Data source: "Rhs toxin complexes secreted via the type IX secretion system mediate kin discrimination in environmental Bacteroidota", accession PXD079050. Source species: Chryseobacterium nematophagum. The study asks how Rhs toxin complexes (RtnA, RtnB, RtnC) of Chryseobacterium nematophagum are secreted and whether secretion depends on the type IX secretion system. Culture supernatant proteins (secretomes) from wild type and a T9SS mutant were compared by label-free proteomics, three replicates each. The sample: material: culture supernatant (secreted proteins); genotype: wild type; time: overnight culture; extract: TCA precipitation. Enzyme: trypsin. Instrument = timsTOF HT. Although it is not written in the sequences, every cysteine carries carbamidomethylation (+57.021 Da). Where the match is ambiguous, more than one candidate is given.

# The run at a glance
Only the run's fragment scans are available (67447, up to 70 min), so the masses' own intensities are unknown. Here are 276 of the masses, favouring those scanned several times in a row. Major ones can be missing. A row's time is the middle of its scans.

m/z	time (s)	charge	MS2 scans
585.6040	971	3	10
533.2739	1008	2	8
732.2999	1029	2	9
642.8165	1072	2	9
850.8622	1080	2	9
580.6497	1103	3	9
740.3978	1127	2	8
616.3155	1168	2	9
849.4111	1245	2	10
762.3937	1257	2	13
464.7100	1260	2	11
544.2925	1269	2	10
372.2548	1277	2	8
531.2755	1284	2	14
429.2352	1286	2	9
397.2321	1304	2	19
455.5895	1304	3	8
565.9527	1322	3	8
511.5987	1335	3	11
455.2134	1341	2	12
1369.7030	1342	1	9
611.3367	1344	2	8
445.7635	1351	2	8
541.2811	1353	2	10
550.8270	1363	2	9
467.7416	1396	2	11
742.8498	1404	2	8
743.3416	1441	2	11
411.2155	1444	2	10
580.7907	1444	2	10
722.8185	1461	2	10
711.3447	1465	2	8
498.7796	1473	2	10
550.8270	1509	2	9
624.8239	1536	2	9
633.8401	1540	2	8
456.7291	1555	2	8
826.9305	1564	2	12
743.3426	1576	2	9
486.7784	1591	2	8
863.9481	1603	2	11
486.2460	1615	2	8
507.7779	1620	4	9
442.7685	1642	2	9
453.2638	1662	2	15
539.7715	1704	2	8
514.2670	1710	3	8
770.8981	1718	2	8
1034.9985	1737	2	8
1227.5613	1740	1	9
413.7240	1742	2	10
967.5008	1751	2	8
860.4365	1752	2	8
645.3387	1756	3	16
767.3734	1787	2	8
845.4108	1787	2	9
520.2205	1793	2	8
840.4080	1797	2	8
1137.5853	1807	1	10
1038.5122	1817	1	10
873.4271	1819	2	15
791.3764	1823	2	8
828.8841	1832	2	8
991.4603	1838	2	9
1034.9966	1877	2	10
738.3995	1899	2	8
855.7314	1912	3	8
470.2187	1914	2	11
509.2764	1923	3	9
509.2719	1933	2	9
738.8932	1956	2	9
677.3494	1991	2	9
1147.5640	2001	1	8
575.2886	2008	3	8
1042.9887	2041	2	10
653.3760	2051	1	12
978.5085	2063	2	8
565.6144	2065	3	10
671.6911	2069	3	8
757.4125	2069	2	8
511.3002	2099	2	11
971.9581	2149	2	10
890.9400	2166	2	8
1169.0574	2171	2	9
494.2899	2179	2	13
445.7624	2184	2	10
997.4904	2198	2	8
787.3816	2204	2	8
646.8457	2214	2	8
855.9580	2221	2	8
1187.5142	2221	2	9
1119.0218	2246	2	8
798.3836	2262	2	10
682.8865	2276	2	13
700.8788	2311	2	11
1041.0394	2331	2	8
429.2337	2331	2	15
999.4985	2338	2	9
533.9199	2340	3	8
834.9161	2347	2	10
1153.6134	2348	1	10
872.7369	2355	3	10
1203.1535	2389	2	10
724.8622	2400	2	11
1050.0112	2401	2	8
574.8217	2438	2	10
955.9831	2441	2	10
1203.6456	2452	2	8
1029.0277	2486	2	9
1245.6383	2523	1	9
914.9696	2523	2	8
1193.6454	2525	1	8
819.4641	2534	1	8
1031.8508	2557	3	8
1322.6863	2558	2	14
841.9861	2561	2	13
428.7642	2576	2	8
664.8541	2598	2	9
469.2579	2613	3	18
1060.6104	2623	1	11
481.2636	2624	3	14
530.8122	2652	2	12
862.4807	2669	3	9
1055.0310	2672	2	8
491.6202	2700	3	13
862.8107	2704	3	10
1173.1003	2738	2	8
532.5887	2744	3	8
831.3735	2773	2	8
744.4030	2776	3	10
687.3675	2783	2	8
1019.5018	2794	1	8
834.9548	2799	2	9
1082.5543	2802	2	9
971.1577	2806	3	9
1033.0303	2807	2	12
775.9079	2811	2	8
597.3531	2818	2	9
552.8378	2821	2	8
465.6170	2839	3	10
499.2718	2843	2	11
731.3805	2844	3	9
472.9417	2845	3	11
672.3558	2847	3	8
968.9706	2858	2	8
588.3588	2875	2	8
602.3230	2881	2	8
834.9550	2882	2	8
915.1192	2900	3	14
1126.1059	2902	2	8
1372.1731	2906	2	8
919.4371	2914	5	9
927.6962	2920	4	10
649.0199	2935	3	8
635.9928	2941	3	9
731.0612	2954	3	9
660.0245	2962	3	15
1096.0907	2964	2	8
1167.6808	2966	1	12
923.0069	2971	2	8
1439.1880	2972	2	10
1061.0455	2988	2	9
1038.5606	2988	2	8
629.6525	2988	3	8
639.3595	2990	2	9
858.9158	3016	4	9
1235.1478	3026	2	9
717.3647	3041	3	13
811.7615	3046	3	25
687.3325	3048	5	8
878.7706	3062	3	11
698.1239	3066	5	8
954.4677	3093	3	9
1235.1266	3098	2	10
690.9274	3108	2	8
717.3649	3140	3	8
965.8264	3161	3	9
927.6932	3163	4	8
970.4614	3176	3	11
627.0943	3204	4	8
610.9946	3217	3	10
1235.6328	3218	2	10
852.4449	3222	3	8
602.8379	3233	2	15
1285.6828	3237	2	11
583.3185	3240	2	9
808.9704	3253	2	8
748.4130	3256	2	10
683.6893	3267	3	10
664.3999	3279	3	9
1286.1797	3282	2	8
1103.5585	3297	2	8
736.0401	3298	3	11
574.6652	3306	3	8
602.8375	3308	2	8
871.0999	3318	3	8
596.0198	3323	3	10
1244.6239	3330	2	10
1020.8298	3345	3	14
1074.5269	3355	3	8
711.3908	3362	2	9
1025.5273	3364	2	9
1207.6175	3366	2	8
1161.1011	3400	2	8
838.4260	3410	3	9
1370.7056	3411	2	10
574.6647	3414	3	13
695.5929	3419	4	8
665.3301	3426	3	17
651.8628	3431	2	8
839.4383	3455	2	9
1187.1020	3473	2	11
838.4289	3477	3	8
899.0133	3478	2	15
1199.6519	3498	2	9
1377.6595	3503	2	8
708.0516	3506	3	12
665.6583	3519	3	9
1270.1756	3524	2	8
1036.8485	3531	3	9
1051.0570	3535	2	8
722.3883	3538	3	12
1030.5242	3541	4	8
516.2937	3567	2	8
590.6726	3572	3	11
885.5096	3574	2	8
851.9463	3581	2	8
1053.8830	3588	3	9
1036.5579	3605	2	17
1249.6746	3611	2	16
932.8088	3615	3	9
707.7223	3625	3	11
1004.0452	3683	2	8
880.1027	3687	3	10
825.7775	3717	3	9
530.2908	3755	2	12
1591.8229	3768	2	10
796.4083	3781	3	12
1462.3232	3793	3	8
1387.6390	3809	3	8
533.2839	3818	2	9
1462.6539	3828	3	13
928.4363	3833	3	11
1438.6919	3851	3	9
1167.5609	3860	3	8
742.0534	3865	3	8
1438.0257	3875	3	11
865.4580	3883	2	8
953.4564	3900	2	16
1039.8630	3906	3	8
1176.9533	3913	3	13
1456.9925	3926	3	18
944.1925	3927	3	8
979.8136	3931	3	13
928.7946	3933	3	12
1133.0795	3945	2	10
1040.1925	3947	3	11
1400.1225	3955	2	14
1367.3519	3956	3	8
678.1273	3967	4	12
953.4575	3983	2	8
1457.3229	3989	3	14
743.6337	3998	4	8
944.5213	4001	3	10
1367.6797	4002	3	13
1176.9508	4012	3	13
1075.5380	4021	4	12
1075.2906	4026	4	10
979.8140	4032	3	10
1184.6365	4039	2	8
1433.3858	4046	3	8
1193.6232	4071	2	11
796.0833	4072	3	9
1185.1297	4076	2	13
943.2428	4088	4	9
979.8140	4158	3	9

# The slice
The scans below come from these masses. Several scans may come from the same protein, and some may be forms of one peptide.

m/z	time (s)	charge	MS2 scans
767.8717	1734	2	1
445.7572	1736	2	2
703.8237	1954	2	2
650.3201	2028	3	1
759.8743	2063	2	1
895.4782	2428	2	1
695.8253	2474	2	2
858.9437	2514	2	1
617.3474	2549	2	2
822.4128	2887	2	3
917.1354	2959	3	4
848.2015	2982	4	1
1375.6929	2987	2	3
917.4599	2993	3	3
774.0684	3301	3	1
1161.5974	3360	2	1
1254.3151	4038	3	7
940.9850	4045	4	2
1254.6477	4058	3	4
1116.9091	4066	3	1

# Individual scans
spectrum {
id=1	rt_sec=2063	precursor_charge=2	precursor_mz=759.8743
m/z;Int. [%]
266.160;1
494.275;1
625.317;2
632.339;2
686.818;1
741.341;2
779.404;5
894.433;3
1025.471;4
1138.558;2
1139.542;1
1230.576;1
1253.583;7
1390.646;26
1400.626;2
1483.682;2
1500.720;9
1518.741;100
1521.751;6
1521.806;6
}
Shortlist: {"KHDLMDFTIENR": 0.99}
Peaks accounted for:
266.160: b2
494.275: b4
625.317: b5
632.339: y5
686.818: y11-H2O++
779.404: y6
894.433: y7
1025.471: y8
1138.558: y9
1230.576: b10
1253.583: y10
1390.646: y11
1518.741: precursor

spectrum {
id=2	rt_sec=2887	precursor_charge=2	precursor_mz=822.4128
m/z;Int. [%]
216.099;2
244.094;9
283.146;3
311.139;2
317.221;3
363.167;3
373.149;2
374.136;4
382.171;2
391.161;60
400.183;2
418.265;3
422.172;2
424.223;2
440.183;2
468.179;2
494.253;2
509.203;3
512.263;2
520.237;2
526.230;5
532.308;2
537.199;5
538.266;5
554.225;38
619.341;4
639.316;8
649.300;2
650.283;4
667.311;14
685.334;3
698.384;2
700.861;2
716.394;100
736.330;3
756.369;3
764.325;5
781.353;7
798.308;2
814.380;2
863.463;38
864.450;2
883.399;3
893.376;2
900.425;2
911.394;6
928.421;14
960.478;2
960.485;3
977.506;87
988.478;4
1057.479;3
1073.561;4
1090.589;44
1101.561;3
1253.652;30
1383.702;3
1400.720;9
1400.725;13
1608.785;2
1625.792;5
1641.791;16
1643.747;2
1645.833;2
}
Shortlist: {"NEFYINFPSNTIGK": 0.99}
Peaks accounted for:
216.099: a2
244.094: b2
283.146: int(FY-CO)
311.139: int(FY)
317.221: y3
363.167: a3
373.149: b3-H2O
374.136: b3-NH3
391.161: b3
400.183: int(PSNT)
418.265: y4
422.172: int(EFY-H2O)
424.223: int(FYI)
440.183: int(EFY)
526.230: a4
532.308: y5
537.199: b4-NH3
538.266: int(FYIN)
554.225: b4
619.341: y6
639.316: a5
649.300: b5-H2O
650.283: b5-NH3
667.311: b5
698.384: y7-H2O
700.861: y12++
716.394: y7
764.325: b6-NH3
781.353: b6
863.463: y8
900.425: a7
911.394: b7-NH3
928.421: b7
960.478: y9-NH3
977.506: y9
1073.561: y10-NH3
1090.589: y10
1253.652: y11
1383.702: y12-NH3
1400.720: y12

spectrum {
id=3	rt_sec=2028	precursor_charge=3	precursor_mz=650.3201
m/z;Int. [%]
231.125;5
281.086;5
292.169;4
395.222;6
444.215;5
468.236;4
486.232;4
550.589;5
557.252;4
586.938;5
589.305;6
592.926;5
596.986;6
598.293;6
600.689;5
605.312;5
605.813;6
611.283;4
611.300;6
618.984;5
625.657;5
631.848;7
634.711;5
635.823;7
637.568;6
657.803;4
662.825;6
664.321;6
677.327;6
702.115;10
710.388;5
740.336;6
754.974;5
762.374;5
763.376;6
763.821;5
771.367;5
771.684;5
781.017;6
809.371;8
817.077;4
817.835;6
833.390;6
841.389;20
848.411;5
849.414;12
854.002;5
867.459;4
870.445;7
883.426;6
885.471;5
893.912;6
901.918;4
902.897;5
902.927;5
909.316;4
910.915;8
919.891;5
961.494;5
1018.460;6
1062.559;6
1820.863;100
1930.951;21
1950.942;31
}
Shortlist: {"KHDLMDFTIEN[Deamidated]RDVSK": 0.75}
Peaks accounted for:
444.215: b7++
486.232: int(N[Deamidated]RDV)
605.312: y10++
605.813: y10++ M+1
662.825: y11++
740.336: b6
833.390: y14-H2O++
848.411: y7
849.414: b14-H2O++
901.918: b15++
910.915: y15++
961.494: y8
1062.559: y9
1820.863: y15

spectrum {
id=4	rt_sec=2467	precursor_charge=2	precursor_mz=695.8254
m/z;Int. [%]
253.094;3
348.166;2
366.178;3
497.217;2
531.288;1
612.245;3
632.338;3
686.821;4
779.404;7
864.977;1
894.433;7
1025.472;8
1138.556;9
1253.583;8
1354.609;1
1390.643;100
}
Relative to scan 1, this peptide measures about 128.10 Da lighter. The peaks in common include that scan's y5, y6, y7, y8, y9 and y10. Shifted by that mass: that scan's b4 to 366.178 (b3 here), b5 to 497.217 (b4 here).
Shortlist: {"HDLMDFTIENR": 0.99}
Peaks accounted for:
253.094: b2
348.166: b3-H2O
366.178: b3
497.217: b4
531.288: y4
612.245: b5
632.338: y5
686.821: precursor-H2O++
779.404: y6
894.433: y7
1025.472: y8
1138.556: y9
1253.583: y10
1390.643: precursor

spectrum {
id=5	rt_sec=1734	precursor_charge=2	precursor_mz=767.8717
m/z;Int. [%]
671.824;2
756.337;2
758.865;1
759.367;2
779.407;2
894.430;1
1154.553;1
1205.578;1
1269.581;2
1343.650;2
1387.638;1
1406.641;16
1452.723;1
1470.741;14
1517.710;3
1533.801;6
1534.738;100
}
Relative to scan 1, this peptide measures about 15.99 Da heavier. Recurring here: that scan's y6 and y7. Moved by the same mass: scan 1's y9 to 1154.553, y10 to 1269.581, y11 to 1406.641.
Shortlist: {"KHDLM[Oxidation]DFTIENR": 0.90}
Peaks accounted for:
756.337: b6
758.865: precursor-H2O++
759.367: precursor-H2O++ M+1
779.407: y6
894.430: y7
1154.553: y9
1205.578: y10-CH4SO
1269.581: y10
1406.641: y11
1534.738: precursor

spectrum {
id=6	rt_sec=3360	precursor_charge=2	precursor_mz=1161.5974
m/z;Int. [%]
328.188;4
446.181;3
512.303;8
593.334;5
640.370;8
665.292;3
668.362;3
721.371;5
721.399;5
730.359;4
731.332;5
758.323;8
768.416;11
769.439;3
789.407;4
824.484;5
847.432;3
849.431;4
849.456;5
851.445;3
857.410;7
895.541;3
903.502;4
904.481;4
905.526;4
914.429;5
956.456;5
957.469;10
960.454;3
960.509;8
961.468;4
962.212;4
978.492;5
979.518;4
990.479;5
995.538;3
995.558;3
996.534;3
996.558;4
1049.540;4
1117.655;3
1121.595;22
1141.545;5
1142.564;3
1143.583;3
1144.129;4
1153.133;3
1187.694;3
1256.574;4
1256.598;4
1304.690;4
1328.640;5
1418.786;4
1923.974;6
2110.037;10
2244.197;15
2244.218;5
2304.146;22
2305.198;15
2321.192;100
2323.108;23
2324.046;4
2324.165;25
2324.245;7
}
Shortlist: {"VLN[Deamidated]ALQQNIAN[Deamidated]YEQQFGEIK": 0.50, "VLN[Deamidated]ALQQ[Deamidated]NIANYEQQFGEIK": 0.30, "VLN[Deamidated]ALQQN[Deamidated]IANYEQQFGEIK": 0.05, "VLN[Deamidated]ALQQNIANYEQQFGEIK with an M+1 precursor": 0.05}
Fragments explained for the first candidate:
328.188: b3
512.303: b5
593.334: y5
640.370: b6
721.399: y6
768.416: b7
849.456: y7
961.468: y8-NH3
978.492: y8
995.558: b9
996.558: b9 M+1
1141.545: y9
1256.574: y10
1923.974: y16
2110.037: y18

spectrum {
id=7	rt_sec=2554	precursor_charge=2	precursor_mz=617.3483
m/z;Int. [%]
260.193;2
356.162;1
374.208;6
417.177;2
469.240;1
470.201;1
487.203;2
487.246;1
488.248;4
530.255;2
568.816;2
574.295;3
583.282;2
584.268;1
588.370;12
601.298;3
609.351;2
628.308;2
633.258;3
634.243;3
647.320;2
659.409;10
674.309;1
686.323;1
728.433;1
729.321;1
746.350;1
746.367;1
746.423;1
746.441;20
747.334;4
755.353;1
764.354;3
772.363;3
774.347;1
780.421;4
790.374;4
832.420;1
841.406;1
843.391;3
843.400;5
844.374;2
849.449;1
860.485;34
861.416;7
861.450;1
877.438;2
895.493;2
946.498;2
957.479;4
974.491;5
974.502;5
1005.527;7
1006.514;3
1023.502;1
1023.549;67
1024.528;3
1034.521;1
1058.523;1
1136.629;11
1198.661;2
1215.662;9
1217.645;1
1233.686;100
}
Shortlist: {"PIYNSAGSALIK": 0.99}
Peaks accounted for:
260.193: y2
374.208: b3
488.248: b4
568.816: y11++
588.370: y6
628.308: b6-H2O
659.409: y7
686.323: b7-NH3
728.433: y8-H2O
746.441: y8
772.363: b8-H2O
790.374: b8
843.400: b9-H2O
844.374: b9-NH3
860.485: y9
861.416: b9
946.498: a10
957.479: b10-NH3
974.491: b10
1005.527: y10-H2O
1006.514: y10-NH3
1023.549: y10
1136.629: y11
1233.686: precursor

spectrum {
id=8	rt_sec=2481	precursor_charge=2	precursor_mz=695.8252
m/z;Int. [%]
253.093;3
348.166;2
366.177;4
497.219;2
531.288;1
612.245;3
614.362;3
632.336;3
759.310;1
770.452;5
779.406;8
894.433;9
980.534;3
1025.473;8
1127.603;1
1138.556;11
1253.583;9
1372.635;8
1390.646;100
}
The same precursor as scan 4 and at about the same time. Recurring here: that scan's b5, y4, y5, y6, y7, y8, y9 and y10.
Shortlist: {"HDLMDFTIENR": 0.99}
Peaks accounted for:
253.093: b2
348.166: b3-H2O
366.177: b3
497.219: b4
531.288: y4
612.245: b5
632.336: y5
759.310: b6
779.406: y6
894.433: y7
1025.473: y8
1138.556: y9
1253.583: y10
1390.646: precursor

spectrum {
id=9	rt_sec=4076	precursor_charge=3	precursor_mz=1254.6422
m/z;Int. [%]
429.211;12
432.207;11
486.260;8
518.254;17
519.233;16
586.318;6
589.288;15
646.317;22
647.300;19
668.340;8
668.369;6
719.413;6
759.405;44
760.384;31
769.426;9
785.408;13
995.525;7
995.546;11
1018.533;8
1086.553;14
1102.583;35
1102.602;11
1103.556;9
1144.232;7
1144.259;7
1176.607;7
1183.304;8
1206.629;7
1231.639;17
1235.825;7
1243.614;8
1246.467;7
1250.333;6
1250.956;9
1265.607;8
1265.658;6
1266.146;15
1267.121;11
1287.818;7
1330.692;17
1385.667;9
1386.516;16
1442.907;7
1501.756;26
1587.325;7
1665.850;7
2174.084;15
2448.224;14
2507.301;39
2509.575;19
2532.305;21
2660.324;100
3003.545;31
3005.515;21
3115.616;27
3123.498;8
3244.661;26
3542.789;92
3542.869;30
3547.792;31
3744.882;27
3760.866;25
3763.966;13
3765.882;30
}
Shortlist: {"VLNALQQ[Deamidated]NIANYEQQFGEIKEVEPFVLGASNVQA": 0.25, "VLNALQQN[Deamidated]IANYEQQFGEIKEVEPFVLGASNVQA": 0.20, "VLNALQ[Deamidated]QNIANYEQQFGEIKEVEPFVLGASNVQA": 0.20, "VLN[Deamidated]ALQQNIANYEQQFGEIKEVEPFVLGASNVQA": 0.15}
The peaks do not settle the modification site.
Fragments explained for the first candidate:
429.211: int(SNVQ)
486.260: int(KEVE)
518.254: y5
589.288: y6
646.317: y7
759.405: y8
785.408: y15-H2O++
995.546: b9
1102.583: y11
1231.639: y12
1266.146: b22++
1330.692: y13
1587.325: b28++
2660.324: b23
3003.545: b26
3123.498: y28
3244.661: b29

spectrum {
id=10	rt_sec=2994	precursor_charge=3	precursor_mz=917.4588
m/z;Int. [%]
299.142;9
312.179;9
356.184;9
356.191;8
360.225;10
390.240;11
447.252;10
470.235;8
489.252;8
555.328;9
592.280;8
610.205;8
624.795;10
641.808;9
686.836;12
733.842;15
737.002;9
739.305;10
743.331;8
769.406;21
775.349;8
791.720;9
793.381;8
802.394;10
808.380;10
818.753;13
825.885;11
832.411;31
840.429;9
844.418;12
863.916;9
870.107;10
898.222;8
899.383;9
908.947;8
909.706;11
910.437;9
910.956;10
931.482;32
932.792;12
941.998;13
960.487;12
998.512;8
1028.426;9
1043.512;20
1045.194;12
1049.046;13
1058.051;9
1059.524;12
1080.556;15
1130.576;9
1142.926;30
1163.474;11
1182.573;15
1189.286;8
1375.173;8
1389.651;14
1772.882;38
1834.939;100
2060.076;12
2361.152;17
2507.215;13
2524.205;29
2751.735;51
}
Shortlist: {"IIYYSDNFLKDYNAVVGNN[Deamidated]VSVNK": 0.40, "IIYYSDNFLKDYNAVVGN[Deamidated]NVSVNK": 0.40}
The peaks do not settle the modification site.
Fragments explained for the first candidate:
360.225: y3
390.240: b3
447.252: y4
686.836: b11++
802.394: y15-H2O++
832.411: y8
910.437: b15++
931.482: y9
998.512: y18++
2361.152: y21
2507.215: y22-NH3
2524.205: y22

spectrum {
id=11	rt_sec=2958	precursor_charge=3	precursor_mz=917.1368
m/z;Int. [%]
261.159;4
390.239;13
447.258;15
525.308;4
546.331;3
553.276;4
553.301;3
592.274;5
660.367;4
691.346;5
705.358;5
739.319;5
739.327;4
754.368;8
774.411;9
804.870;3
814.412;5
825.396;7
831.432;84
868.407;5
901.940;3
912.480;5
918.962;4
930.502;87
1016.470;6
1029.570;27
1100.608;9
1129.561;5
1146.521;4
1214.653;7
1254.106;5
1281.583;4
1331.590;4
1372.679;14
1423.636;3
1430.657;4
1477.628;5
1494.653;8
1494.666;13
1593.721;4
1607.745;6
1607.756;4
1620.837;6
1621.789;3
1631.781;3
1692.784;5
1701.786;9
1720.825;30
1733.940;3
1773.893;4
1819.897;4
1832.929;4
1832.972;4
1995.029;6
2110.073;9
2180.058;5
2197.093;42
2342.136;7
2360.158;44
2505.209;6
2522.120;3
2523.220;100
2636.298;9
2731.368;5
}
Shortlist: {"IIYYSDNFLKDYNAVVGNNVSVNK": 0.99}
Peaks accounted for:
261.159: y2
390.239: b3
447.258: y4
525.308: a4
546.331: y5
553.301: b4
660.367: y6
774.411: y7
814.412: y8-NH3
825.396: b13++
831.432: y8
901.940: b15-NH3++
930.502: y9
1016.470: b8
1029.570: y10
1100.608: y11
1129.561: b9
1214.653: y12
1372.679: b11
1620.837: y15
1631.781: b13-H2O
1720.825: b14
1819.897: b15
1995.029: y18
2110.073: y19
2180.058: y20-NH3
2197.093: y20
2342.136: y21-H2O
2360.158: y21
2505.209: y22-H2O
2523.220: y22
2636.298: y23

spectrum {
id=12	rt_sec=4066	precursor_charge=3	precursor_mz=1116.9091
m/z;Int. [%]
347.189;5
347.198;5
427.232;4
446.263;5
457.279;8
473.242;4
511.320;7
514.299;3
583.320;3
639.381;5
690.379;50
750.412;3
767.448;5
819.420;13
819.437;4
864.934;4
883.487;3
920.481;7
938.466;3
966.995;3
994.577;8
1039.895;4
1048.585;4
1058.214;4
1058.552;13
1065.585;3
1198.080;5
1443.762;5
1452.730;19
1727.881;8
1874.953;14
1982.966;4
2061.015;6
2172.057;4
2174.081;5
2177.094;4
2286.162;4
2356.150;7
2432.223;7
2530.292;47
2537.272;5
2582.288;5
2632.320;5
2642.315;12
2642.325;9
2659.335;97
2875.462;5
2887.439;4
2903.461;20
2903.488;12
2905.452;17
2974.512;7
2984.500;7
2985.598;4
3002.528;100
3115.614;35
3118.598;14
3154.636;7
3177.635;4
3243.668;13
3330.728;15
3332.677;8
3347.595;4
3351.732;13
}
Shortlist: {"VLNALQQNIANYEQQFGEIKEVEPFVLGAS": 0.99}
Peaks accounted for:
347.189: y4
427.232: int(NALQ)
446.263: y5
457.279: int(PFVL)
473.242: int(VEPF)
511.320: b5
514.299: int(PFVLG)
639.381: b6
690.379: y7
750.412: b7-NH3
767.448: b7
819.420: y8
994.577: b9
1048.585: b10-NH3
1065.585: b10
1727.881: b15
1874.953: b16
2061.015: b18
2174.081: b19
2530.292: b22
2582.288: y23
2642.315: b23-NH3
2659.335: b23
2875.462: a25
2903.461: b25
2984.500: b26-H2O
3002.528: b26
3115.614: b27
3118.598: y28-H2O
3154.636: b28-H2O
3243.668: b29

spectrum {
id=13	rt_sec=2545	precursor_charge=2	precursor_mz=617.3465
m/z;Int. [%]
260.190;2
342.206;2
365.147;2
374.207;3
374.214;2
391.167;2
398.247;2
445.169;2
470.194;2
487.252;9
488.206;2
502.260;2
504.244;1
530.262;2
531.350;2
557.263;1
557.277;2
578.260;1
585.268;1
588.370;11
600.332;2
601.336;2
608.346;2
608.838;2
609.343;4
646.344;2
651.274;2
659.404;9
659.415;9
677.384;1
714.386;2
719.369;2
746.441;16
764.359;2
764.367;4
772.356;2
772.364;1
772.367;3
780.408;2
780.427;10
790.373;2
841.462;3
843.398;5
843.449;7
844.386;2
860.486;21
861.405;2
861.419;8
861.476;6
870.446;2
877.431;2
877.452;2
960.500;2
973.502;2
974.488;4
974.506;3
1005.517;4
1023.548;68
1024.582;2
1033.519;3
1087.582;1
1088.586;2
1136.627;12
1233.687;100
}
Same precursor as scan 7 and at about the same time. The peaks in common include scan 7's b9, b10, y6, y7, y8, y9, y10 and y11.
Shortlist: {"PIYNSAGSALIK": 0.99}
Peaks accounted for:
365.147: int(YNS)
374.207: b3
531.350: y5
557.277: b5-H2O
588.370: y6
608.346: precursor-H2O++
608.838: precursor-NH3++
659.404: y7
746.441: y8
772.364: b8-H2O
790.373: b8
843.398: b9-H2O
843.449: y9-NH3
844.386: b9-NH3
860.486: y9
861.405: b9
974.488: b10
1023.548: y10
1087.582: b11
1088.586: b11 M+1
1136.627: y11
1233.687: precursor

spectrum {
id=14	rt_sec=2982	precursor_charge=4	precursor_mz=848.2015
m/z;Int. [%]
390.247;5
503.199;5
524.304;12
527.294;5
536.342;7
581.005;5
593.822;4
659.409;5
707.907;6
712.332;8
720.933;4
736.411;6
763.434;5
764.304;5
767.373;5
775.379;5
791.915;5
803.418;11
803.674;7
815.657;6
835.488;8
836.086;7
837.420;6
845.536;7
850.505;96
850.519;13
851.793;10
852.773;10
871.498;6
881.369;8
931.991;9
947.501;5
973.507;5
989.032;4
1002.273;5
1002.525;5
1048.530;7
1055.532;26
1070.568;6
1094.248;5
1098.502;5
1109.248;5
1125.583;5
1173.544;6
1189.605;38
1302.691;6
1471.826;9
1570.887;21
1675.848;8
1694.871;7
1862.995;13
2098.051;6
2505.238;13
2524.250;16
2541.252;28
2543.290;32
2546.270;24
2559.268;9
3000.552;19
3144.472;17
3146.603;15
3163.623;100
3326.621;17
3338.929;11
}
Relative to scan 11, the neutral mass is about 640.39 Da heavier. Shifted by that mass: that scan's y8 to 1471.826 (y14 here), y9 to 1570.887 (y15 here), y21 to 3000.552 (y27 here), y22 to 3163.623 (y28 here).
Shortlist: {"IIYYSDNFLKDYNAVVGNNVSVNKVTALQK": 0.90}
Peaks accounted for:
524.304: y15+++
581.005: y17+++
659.409: y6
707.907: y13++
736.411: y14++
835.488: y16++
1471.826: y14
1570.887: y15
3000.552: y27
3146.603: y28-NH3
3163.623: y28

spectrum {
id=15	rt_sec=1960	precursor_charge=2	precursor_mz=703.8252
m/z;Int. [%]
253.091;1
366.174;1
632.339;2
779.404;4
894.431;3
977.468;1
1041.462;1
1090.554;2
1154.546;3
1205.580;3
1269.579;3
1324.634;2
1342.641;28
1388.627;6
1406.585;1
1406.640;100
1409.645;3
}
Against scan 4, this peptide measures about 16.00 Da heavier. The peaks in common include that scan's b2, b3, y5, y6 and y7. Shifted by that mass: that scan's y8 to 1041.462, y9 to 1154.546, y10 to 1269.579.
Shortlist: {"HDLM[Oxidation]DFTIENR": 0.90}
Peaks accounted for:
253.091: b2
366.174: b3
632.339: y5
779.404: y6
894.431: y7
977.468: y8-CH4SO
1041.462: y8
1090.554: y9-CH4SO
1154.546: y9
1205.580: y10-CH4SO
1269.579: y10
1406.640: precursor

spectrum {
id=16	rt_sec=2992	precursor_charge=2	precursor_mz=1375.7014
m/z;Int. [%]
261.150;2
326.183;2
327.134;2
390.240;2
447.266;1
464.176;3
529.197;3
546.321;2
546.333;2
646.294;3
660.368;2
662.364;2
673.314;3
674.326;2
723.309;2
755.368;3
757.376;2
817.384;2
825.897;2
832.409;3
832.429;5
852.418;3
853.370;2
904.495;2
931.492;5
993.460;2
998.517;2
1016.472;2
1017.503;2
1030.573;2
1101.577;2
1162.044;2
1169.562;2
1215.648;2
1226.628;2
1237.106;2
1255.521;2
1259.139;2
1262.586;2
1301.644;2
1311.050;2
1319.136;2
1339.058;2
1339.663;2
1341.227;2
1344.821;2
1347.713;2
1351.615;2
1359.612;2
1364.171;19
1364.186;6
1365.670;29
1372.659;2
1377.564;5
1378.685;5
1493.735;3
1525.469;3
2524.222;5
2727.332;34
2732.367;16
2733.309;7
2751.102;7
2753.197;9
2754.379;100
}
Relative to scan 11, this peptide measures about 1.00 Da heavier. Shared peaks include that scan's b3, b8, b11, y5 and y6. Shifted by that mass: that scan's y9 to 931.492, y10 to 1030.573, y12 to 1215.648, y22 to 2524.222.
Shortlist: {"IIYYSDNFLKDYNAVVGN[Deamidated]NVSVNK": 0.80}
Peaks accounted for:
390.240: b3
546.321: y5
660.368: y6
755.368: b6
757.376: y7-H2O
832.409: y8
852.418: b14-NH3++
931.492: y9
998.517: y18++
1016.472: b8
1030.573: y10
1101.577: y11
1215.648: y12
1237.106: b22-NH3++
1262.586: y22++
1319.136: y23++
1372.659: b11
1378.685: y13
1493.735: y14
2524.222: y22

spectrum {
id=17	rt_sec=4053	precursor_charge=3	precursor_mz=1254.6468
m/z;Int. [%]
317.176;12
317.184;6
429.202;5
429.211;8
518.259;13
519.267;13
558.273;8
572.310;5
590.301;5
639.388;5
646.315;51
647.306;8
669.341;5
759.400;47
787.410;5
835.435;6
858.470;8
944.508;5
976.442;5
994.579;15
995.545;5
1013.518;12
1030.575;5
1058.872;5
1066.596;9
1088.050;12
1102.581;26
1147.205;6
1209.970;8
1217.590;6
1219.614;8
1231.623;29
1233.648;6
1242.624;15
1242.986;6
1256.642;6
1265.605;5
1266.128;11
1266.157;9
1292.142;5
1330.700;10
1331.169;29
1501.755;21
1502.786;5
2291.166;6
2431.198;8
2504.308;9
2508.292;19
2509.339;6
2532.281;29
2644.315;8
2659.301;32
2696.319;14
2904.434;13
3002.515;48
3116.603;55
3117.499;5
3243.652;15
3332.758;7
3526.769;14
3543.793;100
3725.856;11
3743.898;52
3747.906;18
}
Shortlist: {"VLNALQQNIANYEQQFGEIKEVEPFVLGASNVQA with an M+1 precursor": 0.35, "VLNALQQ[Deamidated]NIANYEQQFGEIKEVEPFVLGASNVQA": 0.15, "VLNALQQN[Deamidated]IANYEQQFGEIKEVEPFVLGASNVQA": 0.15, "VLNALQQNIANYEQ[Deamidated]QFGEIKEVEPFVLGASNVQA": 0.10}
Fragments explained for the first candidate:
317.184: y3
429.211: int(SNVQ)
518.259: y5
519.267: y5 M+1
639.388: b6
646.315: y7
759.400: y8
858.470: y9
994.579: b9
1102.581: y11
1231.623: y12
1256.642: b22-H2O++
1330.700: y13
1501.755: b26++
2431.198: b21
2659.301: b23
2696.319: y24
3002.515: b26
3243.652: b29
3526.769: b32-NH3
3543.793: b32

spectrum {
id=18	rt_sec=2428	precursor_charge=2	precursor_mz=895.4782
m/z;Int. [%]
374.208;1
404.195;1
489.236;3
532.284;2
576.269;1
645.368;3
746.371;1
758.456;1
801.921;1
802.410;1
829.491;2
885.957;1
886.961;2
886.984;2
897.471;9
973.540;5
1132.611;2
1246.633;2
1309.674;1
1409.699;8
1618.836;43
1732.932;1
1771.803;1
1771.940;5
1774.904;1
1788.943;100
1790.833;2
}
Shortlist: {"GIPIYN[Deamidated]SAGSALIKDNR": 0.55}
Peaks accounted for:
404.195: y3
532.284: y4
645.368: y5
746.371: b7
758.456: y6
801.921: y15-NH3++
829.491: y7
886.961: precursor-NH3++
973.540: y9
1246.633: y12
1409.699: y13
1732.932: y16

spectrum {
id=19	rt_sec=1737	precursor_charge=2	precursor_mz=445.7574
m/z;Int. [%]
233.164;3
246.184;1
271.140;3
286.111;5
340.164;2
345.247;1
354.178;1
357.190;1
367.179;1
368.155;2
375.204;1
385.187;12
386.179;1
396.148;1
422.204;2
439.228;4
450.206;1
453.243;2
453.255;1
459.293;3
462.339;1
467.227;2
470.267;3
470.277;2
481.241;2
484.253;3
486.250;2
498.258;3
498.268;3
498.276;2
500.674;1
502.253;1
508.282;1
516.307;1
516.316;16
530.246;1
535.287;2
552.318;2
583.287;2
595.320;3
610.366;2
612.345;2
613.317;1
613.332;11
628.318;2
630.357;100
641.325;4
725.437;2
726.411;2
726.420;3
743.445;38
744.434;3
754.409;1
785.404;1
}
Shortlist: {"FLNGNVVK": 0.99}
Peaks accounted for:
233.164: a2
246.184: y2
271.140: int(GNV)
345.247: y3
357.190: b3-H2O
375.204: b3
385.187: int(NGNV)
459.293: y4
516.316: y5
613.332: y6-NH3
628.318: b6-NH3
630.357: y6
726.411: y7-NH3
743.445: y7

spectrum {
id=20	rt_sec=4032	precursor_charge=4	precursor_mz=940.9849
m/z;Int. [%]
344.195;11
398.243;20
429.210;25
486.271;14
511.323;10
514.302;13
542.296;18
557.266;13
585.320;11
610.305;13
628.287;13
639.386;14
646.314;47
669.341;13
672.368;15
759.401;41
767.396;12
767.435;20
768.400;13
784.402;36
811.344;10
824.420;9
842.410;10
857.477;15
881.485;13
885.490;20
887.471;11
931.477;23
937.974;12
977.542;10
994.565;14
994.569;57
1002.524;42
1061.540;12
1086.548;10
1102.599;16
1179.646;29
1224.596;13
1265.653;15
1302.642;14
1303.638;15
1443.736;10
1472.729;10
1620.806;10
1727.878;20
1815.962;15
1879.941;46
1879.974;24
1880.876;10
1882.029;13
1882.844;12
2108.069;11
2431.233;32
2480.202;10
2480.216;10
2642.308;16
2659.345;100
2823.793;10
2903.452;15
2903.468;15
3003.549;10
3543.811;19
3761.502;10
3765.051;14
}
Compared with scan 12, the neutral mass is about 412.21 Da heavier. Recurring here: scan 12's b5, b6, b7, b9, b15, b23 and b25. Moved by the same mass: scan 12's y4 to 759.401 (y8 here), y7 to 1102.599 (y11 here).
Shortlist: {"VLNALQQNIANYEQQFGEIKEVEPFVLGASNVQA": 0.90}
Peaks accounted for:
344.195: int(PFV)
398.243: b4
429.210: int(SNVQ)
511.323: b5
514.302: int(PFVLG)
639.386: b6
646.314: y7
759.401: y8
767.435: b7
881.485: b8
977.542: b9-NH3
994.569: b9
1102.599: y11
1179.646: b11
1265.653: b22++
1443.736: b25-NH3++
1727.878: b15
2431.233: b21
2642.308: b23-NH3
2659.345: b23
2903.452: b25
3543.811: b32

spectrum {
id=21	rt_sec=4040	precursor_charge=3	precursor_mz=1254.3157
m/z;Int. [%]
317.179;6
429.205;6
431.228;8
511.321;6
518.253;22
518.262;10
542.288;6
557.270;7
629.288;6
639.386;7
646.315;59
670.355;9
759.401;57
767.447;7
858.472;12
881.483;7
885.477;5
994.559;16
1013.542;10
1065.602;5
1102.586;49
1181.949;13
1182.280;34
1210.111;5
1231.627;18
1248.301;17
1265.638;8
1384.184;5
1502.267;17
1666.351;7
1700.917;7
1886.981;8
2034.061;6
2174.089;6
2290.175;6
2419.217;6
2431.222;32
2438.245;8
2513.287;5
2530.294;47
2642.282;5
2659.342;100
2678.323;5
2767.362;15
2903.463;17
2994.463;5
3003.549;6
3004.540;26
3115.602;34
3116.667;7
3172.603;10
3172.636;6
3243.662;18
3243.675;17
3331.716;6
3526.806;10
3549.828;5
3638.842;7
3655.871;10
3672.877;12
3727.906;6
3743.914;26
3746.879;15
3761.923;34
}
Same neutral mass as scan 20, at another charge and at about the same time. Shared peaks include scan 20's b9, b21, b22++, b23, b25, y7, y8 and y11.
Shortlist: {"VLNALQQNIANYEQQFGEIKEVEPFVLGASNVQA": 0.99}
Peaks accounted for:
317.179: y3
431.228: y4
511.321: b5
518.253: y5
629.288: y7-NH3
639.386: b6
646.315: y7
759.401: y8
767.447: b7
858.472: y9
881.483: b8
994.559: b9
1065.602: b10
1102.586: y11
1210.111: y22++
1231.627: y12
1248.301: precursor-H2O+++
1265.638: b22++
1384.184: y25++
1700.917: y16
1886.981: y18
2034.061: y19
2174.089: b19
2290.175: y21
2419.217: y22
2431.222: b21
2513.287: b22-NH3
2530.294: b22
2642.282: b23-NH3
2659.342: b23
2678.323: y24-H2O
2767.362: y25
2903.463: b25
2994.463: y27
3115.602: b27
3172.636: b28
3243.662: b29
3526.806: b32-NH3

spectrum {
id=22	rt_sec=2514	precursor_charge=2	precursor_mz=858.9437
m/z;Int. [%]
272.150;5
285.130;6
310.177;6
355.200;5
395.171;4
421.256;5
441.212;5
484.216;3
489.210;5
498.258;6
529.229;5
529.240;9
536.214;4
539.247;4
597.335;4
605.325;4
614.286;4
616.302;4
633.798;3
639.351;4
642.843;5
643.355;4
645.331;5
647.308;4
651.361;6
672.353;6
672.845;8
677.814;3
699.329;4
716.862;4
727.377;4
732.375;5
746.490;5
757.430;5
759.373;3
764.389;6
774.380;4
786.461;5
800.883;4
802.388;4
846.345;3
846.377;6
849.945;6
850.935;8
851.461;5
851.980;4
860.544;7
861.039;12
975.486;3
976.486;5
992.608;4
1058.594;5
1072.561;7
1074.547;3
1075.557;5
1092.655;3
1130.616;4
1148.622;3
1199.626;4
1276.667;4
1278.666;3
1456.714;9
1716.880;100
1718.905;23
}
Shortlist: {"FLNGNVVKFQ[Deamidated]QMYK": 0.45, "FLNGNVVKFQQ[Deamidated]MYK": 0.10}
The peaks do not settle the modification site.
Fragments explained for the first candidate:
310.177: y2
441.212: y3
529.240: b5-NH3
645.331: b6
727.377: b7-NH3
849.945: precursor-H2O++
1072.561: y8
1130.616: b10-H2O
1148.622: b10
1276.667: b11
1456.714: y12
1716.880: precursor

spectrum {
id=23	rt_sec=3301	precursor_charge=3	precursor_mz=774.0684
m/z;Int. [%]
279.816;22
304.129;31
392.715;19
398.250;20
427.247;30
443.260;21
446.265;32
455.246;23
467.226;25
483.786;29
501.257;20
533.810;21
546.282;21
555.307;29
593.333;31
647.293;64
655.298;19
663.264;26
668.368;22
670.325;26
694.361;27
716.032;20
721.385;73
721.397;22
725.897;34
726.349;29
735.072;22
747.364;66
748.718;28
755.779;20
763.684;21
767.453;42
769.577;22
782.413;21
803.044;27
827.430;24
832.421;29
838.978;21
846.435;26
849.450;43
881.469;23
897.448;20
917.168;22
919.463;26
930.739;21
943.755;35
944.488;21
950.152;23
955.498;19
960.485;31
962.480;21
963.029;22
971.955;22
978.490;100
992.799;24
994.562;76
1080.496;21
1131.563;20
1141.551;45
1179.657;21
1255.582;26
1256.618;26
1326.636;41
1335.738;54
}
Relative to scan 20, this peptide measures about 1440.73 Da lighter. Shared peaks include that scan's b7, b8, b9 and b11.
Shortlist: {"VLNALQQNIANYEQQFGEIK": 0.99}
Peaks accounted for:
446.265: y4
593.333: y5
655.298: y11-NH3++
721.385: y6
767.453: b7
832.421: y7-NH3
849.450: y7
881.469: b8
960.485: y8-H2O
978.490: y8
994.562: b9
1141.551: y9
1179.657: b11
1255.582: y10
1326.636: y11

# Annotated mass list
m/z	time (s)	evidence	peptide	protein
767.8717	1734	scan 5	KHDLM[Oxidation]DFTIENR	T9SS C-terminal target domain-containing protein (A0A3M7L755)
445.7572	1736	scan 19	FLNGNVVK	T9SS C-terminal target domain-containing protein (A0A3M7L755)
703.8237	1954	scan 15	HDLM[Oxidation]DFTIENR	T9SS C-terminal target domain-containing protein (A0A3M7L755)
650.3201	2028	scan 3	KHDLMDFTIEN[Deamidated]RDVSK (uncertain)	T9SS C-terminal target domain-containing protein (A0A3M7L755), if the peptide is right
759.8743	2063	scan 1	KHDLMDFTIENR	T9SS C-terminal target domain-containing protein (A0A3M7L755)
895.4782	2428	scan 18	GIPIYN[Deamidated]SAGSALIKDNR (uncertain)	T9SS C-terminal target domain-containing protein (A0A3M7L755), if the peptide is right
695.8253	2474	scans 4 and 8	HDLMDFTIENR	T9SS C-terminal target domain-containing protein (A0A3M7L755)
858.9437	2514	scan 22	FLNGNVVKFQ[Deamidated]QMYK (only a guess)	T9SS C-terminal target domain-containing protein (A0A3M7L755), if the peptide is right
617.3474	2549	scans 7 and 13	PIYNSAGSALIK	T9SS C-terminal target domain-containing protein (A0A3M7L755)
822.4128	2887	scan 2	NEFYINFPSNTIGK	a variant or close relative of T9SS C-terminal target domain-containing protein (A0A3M7L755)
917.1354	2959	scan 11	IIYYSDNFLKDYNAVVGNNVSVNK	T9SS C-terminal target domain-containing protein (A0A3M7L755)
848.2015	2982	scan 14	IIYYSDNFLKDYNAVVGNNVSVNKVTALQK	T9SS C-terminal target domain-containing protein (A0A3M7L755)
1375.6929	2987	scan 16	IIYYSDNFLKDYNAVVGN[Deamidated]NVSVNK (uncertain)	T9SS C-terminal target domain-containing protein (A0A3M7L755), if the peptide is right
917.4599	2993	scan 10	IIYYSDNFLKDYNAVVGNN[Deamidated]VSVNK (only a guess)	T9SS C-terminal target domain-containing protein (A0A3M7L755), if the peptide is right
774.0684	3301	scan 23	VLNALQQNIANYEQQFGEIK	DUF3467 domain-containing protein (A0A3M7L7V4)
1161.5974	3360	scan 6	VLN[Deamidated]ALQQNIAN[Deamidated]YEQQFGEIK (modification uncertain)	DUF3467 domain-containing protein (A0A3M7L7V4)
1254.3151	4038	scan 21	VLNALQQNIANYEQQFGEIKEVEPFVLGASNVQA	DUF3467 domain-containing protein (A0A3M7L7V4)
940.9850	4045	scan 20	VLNALQQNIANYEQQFGEIKEVEPFVLGASNVQA	DUF3467 domain-containing protein (A0A3M7L7V4)
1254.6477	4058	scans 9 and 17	VLNALQQNIANYEQQFGEIKEVEPFVLGASNVQA with an M+1 precursor (only a guess)	DUF3467 domain-containing protein (A0A3M7L7V4), if the peptide is right
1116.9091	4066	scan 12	VLNALQQNIANYEQQFGEIKEVEPFVLGAS	DUF3467 domain-containing protein (A0A3M7L7V4)

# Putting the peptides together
- Scans 1, 2, 4, 5, 7, 8, 11, 13, 14, 15 and 19: 7 peptides of T9SS C-terminal target domain-containing protein (D1632_13320, A0A3M7L755) or of its close relatives. Scans 3, 10, 16, 18 and 22 may belong here too.
- Scans 6, 12, 20, 21 and 23: 3 peptides of DUF3467 domain-containing protein (D1631_16835, A0A3M7L7V4). These scans cover residues 68-101 of its 101 residues. Scans 9 and 17 may belong here too.